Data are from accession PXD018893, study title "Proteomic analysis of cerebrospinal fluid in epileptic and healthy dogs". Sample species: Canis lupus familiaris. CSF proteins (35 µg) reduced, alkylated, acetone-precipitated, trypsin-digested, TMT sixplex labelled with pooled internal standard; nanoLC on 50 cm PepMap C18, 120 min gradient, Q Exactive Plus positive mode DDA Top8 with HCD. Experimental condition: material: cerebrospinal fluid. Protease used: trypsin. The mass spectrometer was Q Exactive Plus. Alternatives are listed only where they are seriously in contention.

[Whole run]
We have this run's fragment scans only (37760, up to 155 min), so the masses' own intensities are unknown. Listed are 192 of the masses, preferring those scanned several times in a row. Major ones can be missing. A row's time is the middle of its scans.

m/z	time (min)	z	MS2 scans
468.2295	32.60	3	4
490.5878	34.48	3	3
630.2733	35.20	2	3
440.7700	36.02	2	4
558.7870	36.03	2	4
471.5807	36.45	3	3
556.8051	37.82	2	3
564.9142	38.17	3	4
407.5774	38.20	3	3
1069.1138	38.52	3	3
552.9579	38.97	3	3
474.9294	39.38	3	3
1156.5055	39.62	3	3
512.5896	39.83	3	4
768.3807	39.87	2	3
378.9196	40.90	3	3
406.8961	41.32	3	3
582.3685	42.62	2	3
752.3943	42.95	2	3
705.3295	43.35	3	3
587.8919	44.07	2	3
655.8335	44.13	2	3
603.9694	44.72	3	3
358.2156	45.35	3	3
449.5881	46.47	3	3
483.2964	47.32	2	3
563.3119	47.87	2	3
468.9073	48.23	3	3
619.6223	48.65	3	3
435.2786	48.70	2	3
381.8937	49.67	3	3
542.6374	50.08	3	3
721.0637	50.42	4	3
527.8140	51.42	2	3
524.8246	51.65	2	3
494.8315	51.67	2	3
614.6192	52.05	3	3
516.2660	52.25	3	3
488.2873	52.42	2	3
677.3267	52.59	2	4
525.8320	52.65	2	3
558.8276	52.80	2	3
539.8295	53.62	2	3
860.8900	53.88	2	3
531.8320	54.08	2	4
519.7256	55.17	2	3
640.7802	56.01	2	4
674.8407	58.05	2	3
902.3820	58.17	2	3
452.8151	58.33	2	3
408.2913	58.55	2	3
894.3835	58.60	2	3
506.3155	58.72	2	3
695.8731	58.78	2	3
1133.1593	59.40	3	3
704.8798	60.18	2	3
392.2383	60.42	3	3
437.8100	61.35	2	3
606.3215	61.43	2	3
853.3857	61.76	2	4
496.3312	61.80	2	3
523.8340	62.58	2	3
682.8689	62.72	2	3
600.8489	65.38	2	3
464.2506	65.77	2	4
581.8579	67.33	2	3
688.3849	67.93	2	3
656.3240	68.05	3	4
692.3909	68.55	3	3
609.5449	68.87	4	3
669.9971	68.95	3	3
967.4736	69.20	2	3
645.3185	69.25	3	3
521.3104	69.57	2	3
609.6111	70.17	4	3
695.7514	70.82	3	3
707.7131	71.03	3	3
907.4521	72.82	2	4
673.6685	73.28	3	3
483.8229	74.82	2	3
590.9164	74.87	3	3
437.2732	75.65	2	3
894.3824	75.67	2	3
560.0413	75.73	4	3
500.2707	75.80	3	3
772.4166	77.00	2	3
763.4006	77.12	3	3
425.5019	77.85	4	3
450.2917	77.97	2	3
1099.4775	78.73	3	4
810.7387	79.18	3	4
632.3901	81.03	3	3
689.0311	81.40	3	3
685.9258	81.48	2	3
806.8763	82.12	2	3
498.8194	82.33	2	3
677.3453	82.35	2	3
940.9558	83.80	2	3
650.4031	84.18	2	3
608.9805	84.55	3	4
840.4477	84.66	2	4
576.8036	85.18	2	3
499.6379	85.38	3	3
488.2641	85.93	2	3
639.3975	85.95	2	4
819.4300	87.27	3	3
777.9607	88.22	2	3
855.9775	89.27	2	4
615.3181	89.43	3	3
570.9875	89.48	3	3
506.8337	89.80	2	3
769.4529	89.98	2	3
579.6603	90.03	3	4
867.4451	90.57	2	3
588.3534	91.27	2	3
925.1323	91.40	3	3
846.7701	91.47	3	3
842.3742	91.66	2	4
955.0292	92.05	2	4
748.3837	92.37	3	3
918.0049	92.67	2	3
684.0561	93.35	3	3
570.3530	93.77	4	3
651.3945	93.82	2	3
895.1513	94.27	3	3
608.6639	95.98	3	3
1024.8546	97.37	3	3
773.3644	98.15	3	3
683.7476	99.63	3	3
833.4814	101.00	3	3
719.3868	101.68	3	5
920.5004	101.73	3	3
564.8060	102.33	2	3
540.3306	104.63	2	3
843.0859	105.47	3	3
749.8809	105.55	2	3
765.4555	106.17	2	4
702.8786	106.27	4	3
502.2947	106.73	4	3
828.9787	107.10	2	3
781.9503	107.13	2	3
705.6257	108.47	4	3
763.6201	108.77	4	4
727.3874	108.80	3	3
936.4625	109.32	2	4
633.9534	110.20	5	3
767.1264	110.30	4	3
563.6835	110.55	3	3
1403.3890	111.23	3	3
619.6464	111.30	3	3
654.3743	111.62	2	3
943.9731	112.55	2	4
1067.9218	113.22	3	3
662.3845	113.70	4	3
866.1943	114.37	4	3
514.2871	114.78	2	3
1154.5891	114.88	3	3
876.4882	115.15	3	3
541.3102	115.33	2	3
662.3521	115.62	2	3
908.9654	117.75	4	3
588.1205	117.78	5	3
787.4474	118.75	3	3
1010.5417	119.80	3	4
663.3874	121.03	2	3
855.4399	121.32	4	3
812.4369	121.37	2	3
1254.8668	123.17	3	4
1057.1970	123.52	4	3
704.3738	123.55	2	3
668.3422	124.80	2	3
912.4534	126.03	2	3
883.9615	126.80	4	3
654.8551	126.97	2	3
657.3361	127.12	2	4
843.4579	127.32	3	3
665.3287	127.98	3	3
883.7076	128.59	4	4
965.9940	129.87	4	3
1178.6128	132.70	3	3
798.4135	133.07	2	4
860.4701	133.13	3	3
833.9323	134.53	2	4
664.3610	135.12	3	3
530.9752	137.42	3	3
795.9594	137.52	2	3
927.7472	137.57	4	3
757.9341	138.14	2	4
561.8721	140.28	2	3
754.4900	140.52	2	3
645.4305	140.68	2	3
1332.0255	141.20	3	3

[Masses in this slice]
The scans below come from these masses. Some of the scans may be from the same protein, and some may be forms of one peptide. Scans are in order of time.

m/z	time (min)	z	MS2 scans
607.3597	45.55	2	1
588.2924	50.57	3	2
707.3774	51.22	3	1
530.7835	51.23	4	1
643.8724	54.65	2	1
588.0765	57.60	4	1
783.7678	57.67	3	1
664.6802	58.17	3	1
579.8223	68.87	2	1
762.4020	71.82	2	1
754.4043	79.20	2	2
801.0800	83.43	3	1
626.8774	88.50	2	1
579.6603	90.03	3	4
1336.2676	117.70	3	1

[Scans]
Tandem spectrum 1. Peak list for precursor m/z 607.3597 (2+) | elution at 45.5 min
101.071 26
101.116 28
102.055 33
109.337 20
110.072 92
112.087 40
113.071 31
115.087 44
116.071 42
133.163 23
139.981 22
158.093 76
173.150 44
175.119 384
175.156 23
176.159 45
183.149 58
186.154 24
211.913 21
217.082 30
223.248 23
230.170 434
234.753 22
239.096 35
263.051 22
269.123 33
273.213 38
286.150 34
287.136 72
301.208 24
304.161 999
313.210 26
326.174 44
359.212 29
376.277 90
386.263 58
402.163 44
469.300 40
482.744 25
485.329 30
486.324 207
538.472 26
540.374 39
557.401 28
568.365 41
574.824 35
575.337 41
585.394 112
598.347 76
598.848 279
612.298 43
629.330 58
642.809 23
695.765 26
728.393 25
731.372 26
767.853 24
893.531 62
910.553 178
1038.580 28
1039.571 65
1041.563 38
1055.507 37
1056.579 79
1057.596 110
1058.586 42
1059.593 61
Suggested sequence: QK[TMT6plex]VPIDER
Certainty: 95%
Protein: Haptoglobin (HP, P19006)
Fragment annotation: 101.071 [a1], 102.055 [imm E], 112.087 [imm R-NH3], 158.093 [y1-NH3], 175.119 [y1], 230.170 [whole tag], 286.150 [y2-H2O], 287.136 [y2-NH3], 304.161 [y2], 326.174 [int PID], 402.163 [y3-NH3], 469.300 [b2-NH3], 486.324 [b2], 557.401 [a3], 568.365 [b3-NH3], 585.394 [b3], 598.347 [prec-H2O^2], 598.848 [prec-NH3^2], 612.298 [y5-NH3], 629.330 [y5], 728.393 [y6], 893.531 [b6-NH3], 910.553 [b6]

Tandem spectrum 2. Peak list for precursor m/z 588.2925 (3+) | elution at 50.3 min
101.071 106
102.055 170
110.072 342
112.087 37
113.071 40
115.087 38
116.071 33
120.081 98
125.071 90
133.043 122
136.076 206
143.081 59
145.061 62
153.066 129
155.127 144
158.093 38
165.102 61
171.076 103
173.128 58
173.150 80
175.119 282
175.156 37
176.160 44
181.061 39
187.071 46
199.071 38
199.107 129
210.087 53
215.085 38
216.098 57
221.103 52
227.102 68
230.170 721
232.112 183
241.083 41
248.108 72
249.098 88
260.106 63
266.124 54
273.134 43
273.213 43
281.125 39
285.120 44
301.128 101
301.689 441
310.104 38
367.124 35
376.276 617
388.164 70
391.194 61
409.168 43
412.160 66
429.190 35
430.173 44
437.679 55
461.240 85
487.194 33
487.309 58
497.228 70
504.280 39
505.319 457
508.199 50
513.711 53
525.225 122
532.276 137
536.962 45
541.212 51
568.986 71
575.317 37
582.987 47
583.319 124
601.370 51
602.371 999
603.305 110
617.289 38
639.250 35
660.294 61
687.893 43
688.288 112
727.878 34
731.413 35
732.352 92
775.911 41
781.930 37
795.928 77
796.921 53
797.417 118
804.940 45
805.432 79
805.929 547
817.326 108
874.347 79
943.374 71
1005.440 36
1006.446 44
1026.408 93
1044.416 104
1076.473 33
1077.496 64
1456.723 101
Suggested sequence: C[Carbamidomethyl]VQHYEGSTVPEK[TMT6plex]
Certainty: 99%
Protein: Haptoglobin (HP, P19006)
Fragment annotation: 101.071 [imm Q], 102.055 [imm E], 110.072 [imm H], 133.043 [a1], 136.076 [imm Y], 145.061 [int GS], 187.071 [int EG], 199.107 [int PE-CO], 227.102 [int PE], 230.170 [whole tag], 232.112 [a2], 260.106 [b2], 266.124 [int QH], 273.134 [int HY-CO], 301.128 [int HY], 301.689 [y3^2], 376.276 [y1], 388.164 [b3], 409.168 [b6^2], 412.160 [int HYE-H2O], 429.190 [int QHY], 430.173 [int HYE], 437.679 [b7^2], 487.194 [int HYEG], 487.309 [y2-H2O], 497.228 [a4], 505.319 [y2], 508.199 [b4-NH3], 525.225 [b4], 602.371 [y3], 660.294 [a5], 688.288 [b5], 817.326 [b6], 874.347 [b7], 943.374 [b8-H2O], 1044.416 [b9-H2O]

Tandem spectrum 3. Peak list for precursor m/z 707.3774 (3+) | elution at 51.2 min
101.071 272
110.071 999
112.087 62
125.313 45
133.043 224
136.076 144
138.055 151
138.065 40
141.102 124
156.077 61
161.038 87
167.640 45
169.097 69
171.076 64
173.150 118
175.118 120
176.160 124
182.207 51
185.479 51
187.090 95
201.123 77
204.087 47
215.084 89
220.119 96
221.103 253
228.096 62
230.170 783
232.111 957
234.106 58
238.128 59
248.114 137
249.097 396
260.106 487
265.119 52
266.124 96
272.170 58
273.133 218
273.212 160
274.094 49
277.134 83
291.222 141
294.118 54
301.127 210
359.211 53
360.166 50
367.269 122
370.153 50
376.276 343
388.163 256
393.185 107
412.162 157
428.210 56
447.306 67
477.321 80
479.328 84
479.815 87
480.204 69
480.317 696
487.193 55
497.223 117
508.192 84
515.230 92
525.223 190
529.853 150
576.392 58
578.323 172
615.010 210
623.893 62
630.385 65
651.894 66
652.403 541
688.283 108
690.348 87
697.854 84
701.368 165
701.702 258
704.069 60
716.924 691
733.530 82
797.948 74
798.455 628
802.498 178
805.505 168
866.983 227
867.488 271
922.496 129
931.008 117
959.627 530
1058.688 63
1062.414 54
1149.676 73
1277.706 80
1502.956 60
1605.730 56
Against scan 2, this peptide measures about 357.25 Da heavier. Shared peaks include scan 2's b2, b3, b4, b5 and y1. Shifted by that mass, divided by the ion's charge: scan 2's y3 to 959.627 (y4 here), y3^2 to 480.317 (y4^2 here).
Suggested sequence: C[Carbamidomethyl]VQHYEGSTVPEK[TMT6plex]K[TMT6plex]
Certainty: 99%
Protein: Haptoglobin (HP, P19006)
Fragment annotation: 101.071 [imm Q], 110.071 [imm H], 133.043 [a1], 136.076 [imm Y], 201.123 [int TV], 230.170 [whole tag], 232.111 [a2], 238.128 [int QH-CO], 260.106 [b2], 266.124 [int QH], 273.133 [int HY-CO], 301.127 [int HY], 360.166 [a3], 367.269 [y2^2], 370.153 [b3-H2O], 376.276 [y1], 388.163 [b3], 480.317 [y4^2], 487.193 [int HYEG], 508.192 [b4-NH3], 525.223 [b4], 529.853 [y5^2], 578.323 [y11^3], 623.893 [y7^2], 652.403 [y8^2], 688.283 [b5], 701.368 [prec-H2O^3], 701.702 [prec-NH3^3], 716.924 [y9^2], 733.530 [y2], 798.455 [y10^2], 866.983 [y11^2], 867.488 [y11^2 isotope], 922.496 [y12-NH3^2], 931.008 [y12^2], 959.627 [y4], 1058.688 [y5], 1062.414 [b9]

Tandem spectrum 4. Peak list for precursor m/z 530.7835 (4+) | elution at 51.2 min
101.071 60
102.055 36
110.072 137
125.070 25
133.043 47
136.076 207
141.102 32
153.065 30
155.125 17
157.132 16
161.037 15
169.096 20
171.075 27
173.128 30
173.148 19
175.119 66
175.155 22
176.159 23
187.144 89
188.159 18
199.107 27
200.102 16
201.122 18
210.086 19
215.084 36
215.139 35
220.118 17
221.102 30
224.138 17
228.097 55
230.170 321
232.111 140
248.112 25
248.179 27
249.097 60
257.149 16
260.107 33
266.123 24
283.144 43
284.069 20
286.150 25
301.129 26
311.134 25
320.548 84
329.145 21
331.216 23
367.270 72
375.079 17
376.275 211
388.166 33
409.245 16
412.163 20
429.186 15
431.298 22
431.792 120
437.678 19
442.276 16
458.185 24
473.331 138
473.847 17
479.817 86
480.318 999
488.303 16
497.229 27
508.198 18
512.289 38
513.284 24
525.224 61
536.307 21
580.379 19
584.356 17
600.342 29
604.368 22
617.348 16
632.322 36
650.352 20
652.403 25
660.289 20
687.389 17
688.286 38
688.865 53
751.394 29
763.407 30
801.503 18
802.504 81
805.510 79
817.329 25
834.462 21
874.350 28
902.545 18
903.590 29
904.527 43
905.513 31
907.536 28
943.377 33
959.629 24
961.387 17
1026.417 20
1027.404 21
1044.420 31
Same neutral mass as scan 3, in a different charge state and at about the same time. The peaks in common include scan 3's b3, b4, b5, y1, y2^2, y4, y4^2 and y8^2.
Suggested sequence: C[Carbamidomethyl]VQHYEGSTVPEK[TMT6plex]K[TMT6plex]
Certainty: 99%
Protein: Haptoglobin (HP, P19006)
Fragment annotation: 101.071 [imm Q], 102.055 [imm E], 110.072 [imm H], 133.043 [a1], 136.076 [imm Y], 173.128 [int TV-CO], 201.122 [int TV], 230.170 [whole tag], 232.111 [a2], 260.107 [b2], 266.123 [int QH], 301.129 [int HY], 320.548 [y4^3], 367.270 [y2^2], 376.275 [y1], 388.166 [b3], 429.186 [int QHY], 431.792 [y3^2], 437.678 [b7^2], 480.318 [y4^2], 497.229 [a4], 508.198 [b4-NH3], 525.224 [b4], 580.379 [y6^2], 584.356 [int PEK[TMT6plex]], 652.403 [y8^2], 660.289 [a5], 688.286 [b5], 817.329 [b6], 874.350 [b7], 943.377 [b8-H2O], 959.629 [y4], 961.387 [b8], 1044.420 [b9-H2O]

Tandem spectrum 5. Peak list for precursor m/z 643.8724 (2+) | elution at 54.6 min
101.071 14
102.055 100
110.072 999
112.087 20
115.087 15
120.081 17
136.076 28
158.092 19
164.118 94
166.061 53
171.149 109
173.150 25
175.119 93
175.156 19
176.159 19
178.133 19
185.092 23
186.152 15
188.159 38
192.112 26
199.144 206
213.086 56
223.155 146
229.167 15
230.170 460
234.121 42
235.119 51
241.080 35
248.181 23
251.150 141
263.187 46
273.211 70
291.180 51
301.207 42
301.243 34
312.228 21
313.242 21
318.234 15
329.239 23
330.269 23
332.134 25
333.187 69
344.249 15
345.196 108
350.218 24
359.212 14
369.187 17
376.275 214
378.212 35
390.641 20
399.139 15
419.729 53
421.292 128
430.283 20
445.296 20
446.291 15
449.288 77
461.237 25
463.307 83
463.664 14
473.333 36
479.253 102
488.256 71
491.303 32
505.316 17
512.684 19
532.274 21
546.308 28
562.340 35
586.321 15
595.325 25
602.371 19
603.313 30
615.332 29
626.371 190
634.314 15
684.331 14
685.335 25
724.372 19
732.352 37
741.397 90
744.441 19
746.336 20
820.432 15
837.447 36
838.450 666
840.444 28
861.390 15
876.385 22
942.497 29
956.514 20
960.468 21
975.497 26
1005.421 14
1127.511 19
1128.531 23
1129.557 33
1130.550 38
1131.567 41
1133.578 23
Suggested sequence: VVLHPDYSK[TMT6plex]
Certainty: 90%
Protein: Haptoglobin (HP, P19006)
Fragment annotation: 110.072 [imm H], 136.076 [imm Y], 171.149 [a2], 185.092 [int PD-CO], 199.144 [b2], 213.086 [int PD], 223.155 [int LH-CO], 230.170 [whole tag], 235.119 [int HP], 251.150 [int LH], 312.228 [b3], 350.218 [int VLH], 376.275 [y1], 419.729 [y5^2], 421.292 [a4], 445.296 [y2-H2O], 449.288 [b4], 463.307 [y2], 479.253 [y6-H2O^2], 488.256 [y6^2], 626.371 [y3], 724.372 [y4-NH3], 741.397 [y4], 838.450 [y5]

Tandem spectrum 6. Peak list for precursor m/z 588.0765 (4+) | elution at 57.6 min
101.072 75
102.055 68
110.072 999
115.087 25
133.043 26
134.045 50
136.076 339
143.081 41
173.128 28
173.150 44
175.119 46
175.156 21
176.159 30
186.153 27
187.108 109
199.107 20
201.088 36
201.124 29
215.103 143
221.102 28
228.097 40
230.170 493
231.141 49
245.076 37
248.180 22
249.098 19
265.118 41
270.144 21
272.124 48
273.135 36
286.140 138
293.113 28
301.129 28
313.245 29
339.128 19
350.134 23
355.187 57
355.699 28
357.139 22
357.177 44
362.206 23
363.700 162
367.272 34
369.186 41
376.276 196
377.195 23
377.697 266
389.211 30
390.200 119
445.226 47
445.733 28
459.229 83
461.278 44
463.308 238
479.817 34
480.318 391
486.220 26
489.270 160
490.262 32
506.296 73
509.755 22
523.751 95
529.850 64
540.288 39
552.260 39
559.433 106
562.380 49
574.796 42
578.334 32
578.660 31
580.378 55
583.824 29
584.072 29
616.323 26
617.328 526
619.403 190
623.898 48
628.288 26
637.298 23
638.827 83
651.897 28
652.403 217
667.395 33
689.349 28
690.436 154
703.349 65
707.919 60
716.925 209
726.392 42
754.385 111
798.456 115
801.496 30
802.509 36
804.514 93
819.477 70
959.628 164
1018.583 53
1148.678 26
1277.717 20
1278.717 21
Against scan 3, this peptide measures about 229.17 Da heavier. Recurring here: that scan's y2^2, y4, y4^2, y5^2, y7^2, y8^2, y9^2 and y10^2. Shifted by that mass: scan 3's b2 to 489.270, b3 to 617.328, b4 to 754.385.
Suggested sequence: [TMT6plex]-C[Carbamidomethyl]VQHYEGSTVPEK[TMT6plex]K[TMT6plex]
Certainty: 99%
Protein: Haptoglobin (HP, P19006)
Fragment annotation: 101.072 [imm Q], 102.055 [imm E], 110.072 [imm H], 133.043 [imm C(cam)], 136.076 [imm Y], 173.128 [int TV-CO], 201.124 [int TV], 230.170 [whole tag], 265.118 [int YE-CO], 273.135 [int HY-CO], 293.113 [int YE], 301.129 [int HY], 350.134 [int YEG], 362.206 [a1], 367.272 [y2^2], 369.186 [b4-NH3^2], 376.276 [y1], 377.697 [b4^2], 390.200 [b1], 459.229 [b5^2], 461.278 [a2], 480.318 [y4^2], 489.270 [b2], 523.751 [b6^2], 529.850 [y5^2], 552.260 [b7^2], 580.378 [y6^2], 583.824 [prec-NH3^4], 584.072 [prec-NH3^4 isotope], 617.328 [b3], 623.898 [y7^2], 637.298 [b9-H2O^2], 652.403 [y8^2], 707.919 [y9-H2O^2], 716.925 [y9^2], 726.392 [a4], 754.385 [b4], 798.456 [y10^2], 959.628 [y4]

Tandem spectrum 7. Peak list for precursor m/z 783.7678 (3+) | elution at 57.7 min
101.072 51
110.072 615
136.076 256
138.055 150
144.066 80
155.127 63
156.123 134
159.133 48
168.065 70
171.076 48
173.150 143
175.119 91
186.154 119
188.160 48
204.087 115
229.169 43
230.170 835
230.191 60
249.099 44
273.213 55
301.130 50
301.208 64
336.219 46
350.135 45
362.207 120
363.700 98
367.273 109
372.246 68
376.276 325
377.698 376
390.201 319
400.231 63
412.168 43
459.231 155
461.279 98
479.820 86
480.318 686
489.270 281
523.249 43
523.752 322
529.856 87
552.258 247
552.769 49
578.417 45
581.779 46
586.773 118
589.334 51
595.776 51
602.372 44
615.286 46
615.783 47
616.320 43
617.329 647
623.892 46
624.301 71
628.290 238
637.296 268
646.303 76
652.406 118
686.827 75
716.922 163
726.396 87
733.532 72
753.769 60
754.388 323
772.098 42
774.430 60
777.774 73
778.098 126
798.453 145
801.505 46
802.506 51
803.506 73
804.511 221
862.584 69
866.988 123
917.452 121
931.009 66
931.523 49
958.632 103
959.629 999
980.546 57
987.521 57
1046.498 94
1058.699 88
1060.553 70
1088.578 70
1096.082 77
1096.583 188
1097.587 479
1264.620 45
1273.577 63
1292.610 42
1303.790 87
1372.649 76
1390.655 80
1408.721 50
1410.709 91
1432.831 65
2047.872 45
Same neutral mass as scan 6, in a different charge state and at about the same time. Recurring here: scan 6's y2^2, y4, y4^2, y5^2, y7^2, y8^2, y9^2 and y10^2.
Suggested sequence: [TMT6plex]-C[Carbamidomethyl]VQHYEGSTVPEK[TMT6plex]K[TMT6plex]
Certainty: 99%
Protein: Haptoglobin (HP, P19006)
Fragment annotation: 101.072 [imm Q], 110.072 [imm H], 136.076 [imm Y], 230.170 [whole tag], 301.130 [int HY], 350.135 [int YEG], 362.207 [a1], 367.273 [y2^2], 376.276 [y1], 377.698 [b4^2], 390.201 [b1], 459.231 [b5^2], 461.279 [a2], 480.318 [y4^2], 489.270 [b2], 523.752 [b6^2], 529.856 [y5^2], 552.258 [b7^2], 586.773 [b8-H2O^2], 589.334 [a3], 595.776 [b8^2], 617.329 [b3], 623.892 [y7^2], 637.296 [b9-H2O^2], 646.303 [b9^2], 652.406 [y8^2], 686.827 [b10-H2O^2], 716.922 [y9^2], 726.396 [a4], 733.532 [y2], 754.388 [b4], 777.774 [prec-H2O^3], 778.098 [prec-NH3^3], 798.453 [y10^2], 862.584 [y3], 866.988 [y11^2], 917.452 [b5], 931.009 [y12^2], 959.629 [y4], 980.546 [y13^2], 987.521 [b13^2], 1046.498 [b6], 1058.699 [y5], 1273.577 [b9-H2O], 1303.790 [y8], 1372.649 [b10-H2O], 1390.655 [b10], 1432.831 [y9]

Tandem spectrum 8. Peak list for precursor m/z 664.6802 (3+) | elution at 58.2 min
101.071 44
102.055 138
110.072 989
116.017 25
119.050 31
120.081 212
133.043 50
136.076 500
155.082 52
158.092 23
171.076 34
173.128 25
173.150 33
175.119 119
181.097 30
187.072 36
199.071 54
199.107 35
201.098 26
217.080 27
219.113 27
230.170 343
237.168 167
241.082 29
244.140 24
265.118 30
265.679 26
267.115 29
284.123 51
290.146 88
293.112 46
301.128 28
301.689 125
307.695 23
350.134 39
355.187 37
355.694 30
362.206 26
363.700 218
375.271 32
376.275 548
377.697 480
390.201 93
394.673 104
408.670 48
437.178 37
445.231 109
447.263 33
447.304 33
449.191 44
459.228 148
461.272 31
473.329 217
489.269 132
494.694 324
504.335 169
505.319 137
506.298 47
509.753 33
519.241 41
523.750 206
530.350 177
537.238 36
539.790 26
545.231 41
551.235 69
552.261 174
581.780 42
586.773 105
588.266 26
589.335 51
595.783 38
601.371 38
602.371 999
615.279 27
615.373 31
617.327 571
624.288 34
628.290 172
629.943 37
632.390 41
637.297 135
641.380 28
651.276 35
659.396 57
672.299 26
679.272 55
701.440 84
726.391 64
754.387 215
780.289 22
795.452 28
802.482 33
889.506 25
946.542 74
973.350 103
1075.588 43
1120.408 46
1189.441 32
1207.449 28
Relative to scan 2, the neutral mass is about 229.16 Da heavier. Recurring here: scan 2's y1, y2, y3 and y3^2. Moved by the same mass, divided by the ion's charge: that scan's b2 to 489.269, b3 to 617.327, b4 to 754.387, b6^2 to 523.750, b7^2 to 552.261.
Suggested sequence: [TMT6plex]-C[Carbamidomethyl]VQHYEGSTVPEK[TMT6plex]
Certainty: 99%
Protein: Haptoglobin (HP, P19006)
Fragment annotation: 101.071 [imm Q], 102.055 [imm E], 110.072 [imm H], 133.043 [imm C(cam)], 136.076 [imm Y], 187.072 [int EG], 230.170 [whole tag], 265.118 [int YE-CO], 293.112 [int YE], 301.128 [int HY], 301.689 [y3^2], 350.134 [int YEG], 362.206 [a1], 376.275 [y1], 377.697 [b4^2], 390.201 [b1], 459.228 [b5^2], 461.272 [a2], 489.269 [b2], 505.319 [y2], 523.750 [b6^2], 552.261 [b7^2], 586.773 [b8-H2O^2], 589.335 [a3], 602.371 [y3], 617.327 [b3], 637.297 [b9-H2O^2], 701.440 [y4], 726.391 [a4], 754.387 [b4], 802.482 [y5], 946.542 [y7], 1075.588 [y8]

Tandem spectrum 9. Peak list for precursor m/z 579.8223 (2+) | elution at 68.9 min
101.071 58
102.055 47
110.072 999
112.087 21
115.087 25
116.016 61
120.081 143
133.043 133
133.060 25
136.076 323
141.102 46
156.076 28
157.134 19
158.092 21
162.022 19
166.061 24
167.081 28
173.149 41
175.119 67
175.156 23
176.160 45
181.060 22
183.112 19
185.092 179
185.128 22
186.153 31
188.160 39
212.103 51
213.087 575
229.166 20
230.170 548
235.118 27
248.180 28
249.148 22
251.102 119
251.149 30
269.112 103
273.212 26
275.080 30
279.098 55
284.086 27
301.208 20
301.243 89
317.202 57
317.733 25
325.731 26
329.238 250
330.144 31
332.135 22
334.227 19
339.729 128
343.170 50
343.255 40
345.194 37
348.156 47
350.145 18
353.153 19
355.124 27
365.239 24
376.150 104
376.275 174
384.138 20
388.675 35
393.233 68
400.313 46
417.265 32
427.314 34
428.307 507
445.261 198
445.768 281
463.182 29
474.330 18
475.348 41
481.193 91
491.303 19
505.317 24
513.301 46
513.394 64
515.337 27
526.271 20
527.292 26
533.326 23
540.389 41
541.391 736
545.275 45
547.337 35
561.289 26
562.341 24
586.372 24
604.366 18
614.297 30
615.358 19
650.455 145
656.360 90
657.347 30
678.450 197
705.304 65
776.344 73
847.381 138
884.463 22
Suggested sequence: [TMT6plex]-VVLHPDYS
Certainty: 99%
Protein: Haptoglobin (HP, P19006)
Fragment annotation: 110.072 [imm H], 136.076 [imm Y], 185.092 [int PD-CO], 213.087 [int PD], 230.170 [whole tag], 235.118 [int HP], 251.102 [y2-H2O], 251.149 [int LH], 269.112 [y2], 279.098 [int DY], 301.243 [a1], 329.238 [b1], 339.729 [b4^2], 350.145 [int HPD], 376.150 [int PDY], 384.138 [y3], 400.313 [a2], 428.307 [b2], 445.768 [b6^2], 463.182 [y4-H2O], 481.193 [y4], 513.394 [a3], 541.391 [b3], 650.455 [a4], 678.450 [b4]

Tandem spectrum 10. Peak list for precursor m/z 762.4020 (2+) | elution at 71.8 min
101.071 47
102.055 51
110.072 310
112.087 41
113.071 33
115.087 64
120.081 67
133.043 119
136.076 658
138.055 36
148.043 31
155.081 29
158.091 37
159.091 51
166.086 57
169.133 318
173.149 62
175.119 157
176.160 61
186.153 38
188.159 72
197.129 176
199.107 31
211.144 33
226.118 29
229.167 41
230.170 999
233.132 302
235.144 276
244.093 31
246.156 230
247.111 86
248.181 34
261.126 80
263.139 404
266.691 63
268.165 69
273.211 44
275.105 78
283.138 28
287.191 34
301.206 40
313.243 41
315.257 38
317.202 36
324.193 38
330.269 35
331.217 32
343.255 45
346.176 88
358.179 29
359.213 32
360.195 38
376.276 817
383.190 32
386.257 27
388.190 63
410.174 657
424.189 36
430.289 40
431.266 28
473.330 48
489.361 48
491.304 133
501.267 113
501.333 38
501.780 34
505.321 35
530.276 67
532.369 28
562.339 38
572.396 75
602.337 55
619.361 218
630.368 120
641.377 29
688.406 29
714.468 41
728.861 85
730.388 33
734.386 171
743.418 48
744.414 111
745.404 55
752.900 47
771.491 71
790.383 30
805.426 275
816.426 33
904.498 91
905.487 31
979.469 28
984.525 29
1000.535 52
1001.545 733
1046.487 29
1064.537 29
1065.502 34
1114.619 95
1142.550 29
Suggested sequence: YVM[Oxidation]LPVADQDK[TMT6plex]
Certainty: 99%
Protein: Haptoglobin (HP, P19006)
Fragment annotation: 101.071 [imm Q], 136.076 [imm Y], 169.133 [int PV-CO], 197.129 [int PV], 211.144 [int LP], 230.170 [whole tag], 233.132 [int M[Oxidation]L-CO], 235.144 [a2], 244.093 [int DQ], 247.111 [int VM[Oxidation]], 261.126 [int M[Oxidation]L], 263.139 [b2], 268.165 [int PVA], 346.176 [b3-CH4SO], 358.179 [int M[Oxidation]LP], 360.195 [int VM[Oxidation]L], 376.276 [y1], 383.190 [int PVAD], 410.174 [b3], 491.304 [y2], 602.337 [y3-NH3], 619.361 [y3], 734.386 [y4], 805.426 [y5], 904.498 [y6], 984.525 [y7-NH3], 1001.545 [y7]

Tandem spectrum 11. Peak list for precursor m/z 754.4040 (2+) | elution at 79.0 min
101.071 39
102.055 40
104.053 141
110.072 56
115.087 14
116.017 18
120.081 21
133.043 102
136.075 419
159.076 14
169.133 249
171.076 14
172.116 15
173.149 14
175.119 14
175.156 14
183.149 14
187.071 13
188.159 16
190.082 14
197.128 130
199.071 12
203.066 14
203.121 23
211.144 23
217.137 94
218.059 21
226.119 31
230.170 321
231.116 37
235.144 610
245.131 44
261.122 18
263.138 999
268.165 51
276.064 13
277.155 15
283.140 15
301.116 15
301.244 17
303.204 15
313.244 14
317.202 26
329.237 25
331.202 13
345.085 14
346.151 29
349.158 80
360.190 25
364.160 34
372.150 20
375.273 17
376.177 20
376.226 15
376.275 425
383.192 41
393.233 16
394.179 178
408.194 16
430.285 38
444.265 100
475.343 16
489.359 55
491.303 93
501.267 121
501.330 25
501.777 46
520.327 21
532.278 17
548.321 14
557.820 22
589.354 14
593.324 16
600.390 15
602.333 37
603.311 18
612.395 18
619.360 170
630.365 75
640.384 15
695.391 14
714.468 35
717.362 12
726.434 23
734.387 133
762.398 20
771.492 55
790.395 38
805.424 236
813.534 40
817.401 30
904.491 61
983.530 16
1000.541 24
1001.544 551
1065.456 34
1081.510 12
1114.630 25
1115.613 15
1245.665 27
Compared with scan 10, this peptide measures about 16.00 Da lighter. The peaks in common include scan 10's b2, y1, y2, y3, y4, y5, y6 and y7. Shifted by that mass: scan 10's b3 to 394.179.
Suggested sequence: YVMLPVADQDK[TMT6plex]
Certainty: 99%
Protein: Haptoglobin (HP, P19006)
Fragment annotation: 101.071 [imm Q], 104.053 [imm M], 136.075 [imm Y], 159.076 [int AD-CO], 169.133 [int PV-CO], 183.149 [int LP-CO], 187.071 [int AD], 197.128 [int PV], 203.121 [int VM-CO], 211.144 [int LP], 230.170 [whole tag], 231.116 [int VM], 235.144 [a2], 245.131 [b2-H2O], 263.138 [b2], 268.165 [int PVA], 376.275 [y1], 383.192 [int PVAD], 394.179 [b3], 491.303 [y2], 557.820 [y8^2], 602.333 [y3-NH3], 619.360 [y3], 717.362 [y4-NH3], 734.387 [y4], 805.424 [y5], 904.491 [y6], 983.530 [y7-H2O], 1001.544 [y7], 1114.630 [y8], 1245.665 [y9]

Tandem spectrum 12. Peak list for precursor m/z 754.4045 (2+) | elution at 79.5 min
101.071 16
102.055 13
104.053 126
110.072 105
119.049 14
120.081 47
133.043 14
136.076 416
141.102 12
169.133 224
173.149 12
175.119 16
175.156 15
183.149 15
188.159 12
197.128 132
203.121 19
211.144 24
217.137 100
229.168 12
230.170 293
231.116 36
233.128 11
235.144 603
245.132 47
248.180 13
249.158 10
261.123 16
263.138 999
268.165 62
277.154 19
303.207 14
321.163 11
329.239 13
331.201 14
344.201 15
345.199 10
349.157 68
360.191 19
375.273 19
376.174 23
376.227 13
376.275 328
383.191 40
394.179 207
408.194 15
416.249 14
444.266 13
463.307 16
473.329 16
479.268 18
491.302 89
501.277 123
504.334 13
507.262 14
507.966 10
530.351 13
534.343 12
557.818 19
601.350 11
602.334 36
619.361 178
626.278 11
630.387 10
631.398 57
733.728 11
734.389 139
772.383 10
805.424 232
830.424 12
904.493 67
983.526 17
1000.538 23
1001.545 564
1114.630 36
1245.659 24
Same precursor as scan 11. Recurring here: scan 11's y3, y4, y5, y6, y7, y8, y8^2 and y9.
Suggested sequence: YVMLPVADQDK[TMT6plex]
Certainty: 99%
Protein: Haptoglobin (HP, P19006)
Fragment annotation: 101.071 [imm Q], 104.053 [imm M], 136.076 [imm Y], 169.133 [int PV-CO], 183.149 [int LP-CO], 197.128 [int PV], 203.121 [int VM-CO], 211.144 [int LP], 217.137 [int ML-CO], 230.170 [whole tag], 231.116 [int VM], 235.144 [a2], 245.132 [int ML], 263.138 [b2], 268.165 [int PVA], 344.201 [int VML], 376.275 [y1], 383.191 [int PVAD], 394.179 [b3], 479.268 [a4], 491.302 [y2], 501.277 [y7^2], 507.262 [b4], 557.818 [y8^2], 601.350 [y3-H2O], 602.334 [y3-NH3], 619.361 [y3], 626.278 [int PVADQD], 734.389 [y4], 805.424 [y5], 904.493 [y6], 983.526 [y7-H2O], 1001.545 [y7], 1114.630 [y8], 1245.659 [y9]

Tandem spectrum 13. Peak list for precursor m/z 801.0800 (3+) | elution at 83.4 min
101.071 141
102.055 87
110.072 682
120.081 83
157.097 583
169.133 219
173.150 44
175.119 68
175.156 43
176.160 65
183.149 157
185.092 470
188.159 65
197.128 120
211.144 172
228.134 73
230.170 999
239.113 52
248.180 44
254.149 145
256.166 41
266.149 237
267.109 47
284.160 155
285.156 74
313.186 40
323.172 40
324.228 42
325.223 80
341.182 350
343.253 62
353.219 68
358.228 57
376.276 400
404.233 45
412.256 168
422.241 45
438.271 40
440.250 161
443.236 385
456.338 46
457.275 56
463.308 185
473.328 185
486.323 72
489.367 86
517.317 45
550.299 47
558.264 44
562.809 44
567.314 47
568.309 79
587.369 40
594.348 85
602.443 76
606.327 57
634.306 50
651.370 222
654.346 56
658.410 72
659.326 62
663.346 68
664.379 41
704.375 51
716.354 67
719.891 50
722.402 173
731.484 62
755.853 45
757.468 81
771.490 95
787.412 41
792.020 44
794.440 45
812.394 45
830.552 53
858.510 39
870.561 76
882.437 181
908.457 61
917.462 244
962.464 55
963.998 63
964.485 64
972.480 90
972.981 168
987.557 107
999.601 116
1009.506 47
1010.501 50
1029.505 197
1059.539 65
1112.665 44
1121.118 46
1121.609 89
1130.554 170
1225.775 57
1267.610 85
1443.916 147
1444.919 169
Suggested sequence: SPVGVQPILNEHTFC[Carbamidomethyl]AGMSK[TMT6plex]
Certainty: 99%
Protein: Haptoglobin (HP, P19006)
Fragment annotation: 101.071 [imm Q], 102.055 [imm E], 110.072 [imm H], 120.081 [imm F], 157.097 [a2], 169.133 [int PV-CO], 183.149 [int PI-CO], 185.092 [b2], 197.128 [int PV], 211.144 [int PI], 228.134 [int VQ], 230.170 [whole tag], 239.113 [int HT], 254.149 [int PVG], 256.166 [a3], 266.149 [b3-H2O], 267.109 [int EH], 284.160 [b3], 285.156 [int GVQ], 313.186 [a4], 323.172 [b4-H2O], 324.228 [int PIL], 341.182 [b4], 353.219 [int PVGV], 376.276 [y1], 412.256 [a5], 422.241 [b5-H2O], 438.271 [int VQPI], 440.250 [b5], 463.308 [y2], 550.299 [b6-H2O], 567.314 [int PILNE], 568.309 [b6], 594.348 [y3], 634.306 [y9^2], 651.370 [y4], 704.375 [int PILNEH], 722.402 [y5], 755.853 [y11^2], 812.394 [y12^2], 882.437 [y6], 908.457 [y14-H2O^2], 917.462 [y14^2], 972.480 [y15-H2O^2], 972.981 [y15-NH3^2], 987.557 [b10-H2O], 1029.505 [y7], 1059.539 [y17^2], 1130.554 [y8], 1267.610 [y9]

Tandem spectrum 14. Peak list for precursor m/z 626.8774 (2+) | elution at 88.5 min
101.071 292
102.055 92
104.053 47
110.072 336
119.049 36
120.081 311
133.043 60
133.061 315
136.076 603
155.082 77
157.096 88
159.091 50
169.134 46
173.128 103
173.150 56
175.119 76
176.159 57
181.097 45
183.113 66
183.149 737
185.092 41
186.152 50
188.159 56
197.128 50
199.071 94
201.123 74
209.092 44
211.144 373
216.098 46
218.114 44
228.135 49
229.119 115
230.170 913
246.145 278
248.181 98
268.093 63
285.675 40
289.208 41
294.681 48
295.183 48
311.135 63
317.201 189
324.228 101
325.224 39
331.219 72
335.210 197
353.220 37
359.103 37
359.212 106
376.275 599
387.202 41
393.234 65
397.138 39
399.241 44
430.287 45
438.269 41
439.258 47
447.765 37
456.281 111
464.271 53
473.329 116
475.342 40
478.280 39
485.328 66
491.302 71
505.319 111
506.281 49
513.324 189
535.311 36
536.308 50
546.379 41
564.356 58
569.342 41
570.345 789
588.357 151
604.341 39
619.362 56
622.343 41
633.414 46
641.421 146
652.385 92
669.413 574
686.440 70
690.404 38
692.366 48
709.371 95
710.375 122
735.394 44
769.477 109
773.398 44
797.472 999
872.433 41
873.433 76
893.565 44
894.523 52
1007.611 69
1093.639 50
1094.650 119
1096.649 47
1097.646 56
Suggested sequence: [TMT6plex]-SPVGVQPILN
Certainty: 99%
Protein: Haptoglobin (HP, P19006)
Fragment annotation: 101.071 [imm Q], 133.061 [y1], 228.135 [y2-H2O], 229.119 [y2-NH3], 230.170 [whole tag], 246.145 [y2], 289.208 [a1], 317.201 [b1], 324.228 [int PIL], 353.220 [int PVGV], 438.269 [y4-H2O], 439.258 [y4-NH3], 456.281 [y4], 485.328 [a3], 513.324 [b3], 570.345 [b4], 641.421 [a5], 669.413 [b5], 769.477 [a6], 797.472 [b6], 894.523 [b7], 1007.611 [b8]

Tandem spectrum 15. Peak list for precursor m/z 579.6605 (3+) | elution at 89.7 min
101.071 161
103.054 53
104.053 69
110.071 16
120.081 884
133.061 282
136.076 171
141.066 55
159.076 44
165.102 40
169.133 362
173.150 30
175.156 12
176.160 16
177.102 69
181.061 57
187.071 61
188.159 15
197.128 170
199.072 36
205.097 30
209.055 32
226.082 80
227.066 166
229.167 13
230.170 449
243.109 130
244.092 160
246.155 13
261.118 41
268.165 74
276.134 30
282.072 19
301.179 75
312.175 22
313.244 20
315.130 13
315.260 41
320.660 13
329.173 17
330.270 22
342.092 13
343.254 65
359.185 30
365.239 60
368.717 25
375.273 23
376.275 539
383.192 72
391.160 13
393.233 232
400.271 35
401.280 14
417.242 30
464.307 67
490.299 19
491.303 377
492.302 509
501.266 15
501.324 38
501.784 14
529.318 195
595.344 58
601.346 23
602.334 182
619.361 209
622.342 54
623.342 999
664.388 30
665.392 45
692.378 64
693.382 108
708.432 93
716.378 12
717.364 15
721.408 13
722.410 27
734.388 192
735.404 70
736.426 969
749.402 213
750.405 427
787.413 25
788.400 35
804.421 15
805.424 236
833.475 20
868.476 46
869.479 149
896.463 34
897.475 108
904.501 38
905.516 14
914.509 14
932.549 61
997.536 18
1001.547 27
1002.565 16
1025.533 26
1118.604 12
Relative to scan 12, the neutral mass is about 229.17 Da heavier. Recurring here: that scan's y1, y2, y3, y4, y5, y6 and y7. Moved by the same mass: that scan's b2 to 492.302, b3 to 623.342, b4 to 736.426.
Suggested sequence: [TMT6plex]-YVMLPVADQDK[TMT6plex]
Certainty: 99%
Protein: Haptoglobin (HP, P19006)
Fragment annotation: 101.071 [imm Q], 104.053 [imm M], 136.076 [imm Y], 159.076 [int AD-CO], 169.133 [int PV-CO], 187.071 [int AD], 197.128 [int PV], 230.170 [whole tag], 244.092 [int DQ], 246.155 [y2^2], 268.165 [int PVA], 301.179 [y3-H2O^2], 315.130 [int ADQ], 359.185 [y4-NH3^2], 365.239 [a1], 376.275 [y1], 383.192 [int PVAD], 393.233 [b1], 464.307 [a2], 491.303 [y2], 492.302 [b2], 595.344 [a3], 601.346 [y3-H2O], 602.334 [y3-NH3], 619.361 [y3], 623.342 [b3], 708.432 [a4], 716.378 [y4-H2O], 717.364 [y4-NH3], 734.388 [y4], 736.426 [b4], 787.413 [y5-H2O], 788.400 [y5-NH3], 805.424 [y5], 833.475 [b5], 904.501 [y6], 932.549 [b6], 1001.547 [y7], 1118.604 [b8]

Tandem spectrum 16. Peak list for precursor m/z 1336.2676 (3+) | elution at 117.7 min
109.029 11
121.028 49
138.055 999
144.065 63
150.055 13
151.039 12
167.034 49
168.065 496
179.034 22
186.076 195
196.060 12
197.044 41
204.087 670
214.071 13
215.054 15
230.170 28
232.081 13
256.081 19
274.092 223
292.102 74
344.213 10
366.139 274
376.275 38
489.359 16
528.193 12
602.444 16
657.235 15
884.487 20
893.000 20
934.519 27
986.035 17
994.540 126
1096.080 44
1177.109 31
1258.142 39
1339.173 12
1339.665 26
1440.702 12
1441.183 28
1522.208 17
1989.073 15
Suggested sequence: [TMT6plex]-NSNFNFTELLK[TMT6plex] with an N-glycan of about 2222 Da, composition not settled
Certainty: 90%
Protein: Haptoglobin (HP, P19006)
Fragment annotation: 138.055 [HexNAc fragment oxonium], 144.065 [HexNAc fragment oxonium], 168.065 [HexNAc-2H2O oxonium], 186.076 [HexNAc-H2O oxonium], 204.087 [HexNAc oxonium], 230.170 [whole tag], 274.092 [NeuAc-H2O oxonium], 292.102 [NeuAc oxonium], 344.213 [b1], 366.139 [HexHexNAc oxonium], 376.275 [y1], 489.359 [y2], 528.193 [Hex2HexNAc oxonium], 602.444 [y3], 657.235 [HexHexNAcNeuAc oxonium], 893.000 [Y0^2], 994.540 [Y1^2], 1096.080 [Y2^2], 1177.109 [Y3^2], 1258.142 [Y4^2], 1339.173 [Y5^2], 1339.665 [Y5^2 isotope]

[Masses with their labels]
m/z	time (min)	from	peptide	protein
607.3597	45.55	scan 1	QK[TMT6plex]VPIDER	HP
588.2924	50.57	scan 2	C[Carbamidomethyl]VQHYEGSTVPEK[TMT6plex]	HP
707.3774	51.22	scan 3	C[Carbamidomethyl]VQHYEGSTVPEK[TMT6plex]K[TMT6plex]	HP
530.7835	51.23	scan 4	C[Carbamidomethyl]VQHYEGSTVPEK[TMT6plex]K[TMT6plex]	HP
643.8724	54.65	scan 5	VVLHPDYSK[TMT6plex]	HP
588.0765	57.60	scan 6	[TMT6plex]-C[Carbamidomethyl]VQHYEGSTVPEK[TMT6plex]K[TMT6plex]	HP
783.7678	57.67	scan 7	[TMT6plex]-C[Carbamidomethyl]VQHYEGSTVPEK[TMT6plex]K[TMT6plex]	HP
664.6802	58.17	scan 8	[TMT6plex]-C[Carbamidomethyl]VQHYEGSTVPEK[TMT6plex]	HP
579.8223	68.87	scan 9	[TMT6plex]-VVLHPDYS	HP
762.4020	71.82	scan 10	YVM[Oxidation]LPVADQDK[TMT6plex]	HP
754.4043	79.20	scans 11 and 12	YVMLPVADQDK[TMT6plex]	HP
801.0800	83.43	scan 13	SPVGVQPILNEHTFC[Carbamidomethyl]AGMSK[TMT6plex]	HP
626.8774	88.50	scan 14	[TMT6plex]-SPVGVQPILN	HP
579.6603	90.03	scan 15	[TMT6plex]-YVMLPVADQDK[TMT6plex]	HP
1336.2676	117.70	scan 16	[TMT6plex]-NSNFNFTELLK[TMT6plex], glycosylated (about 2222 Da of glycan, composition uncertain)	HP

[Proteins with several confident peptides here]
- Scans 1, 2, 3, 4, 5, 6, 7, 8, 9, 10, 11, 12, 13, 14, 15 and 16: 9 peptides of Haptoglobin (HP, P19006). These scans cover residues 159-167, 177-184, 210-245 and 249-268 of its 329 residues.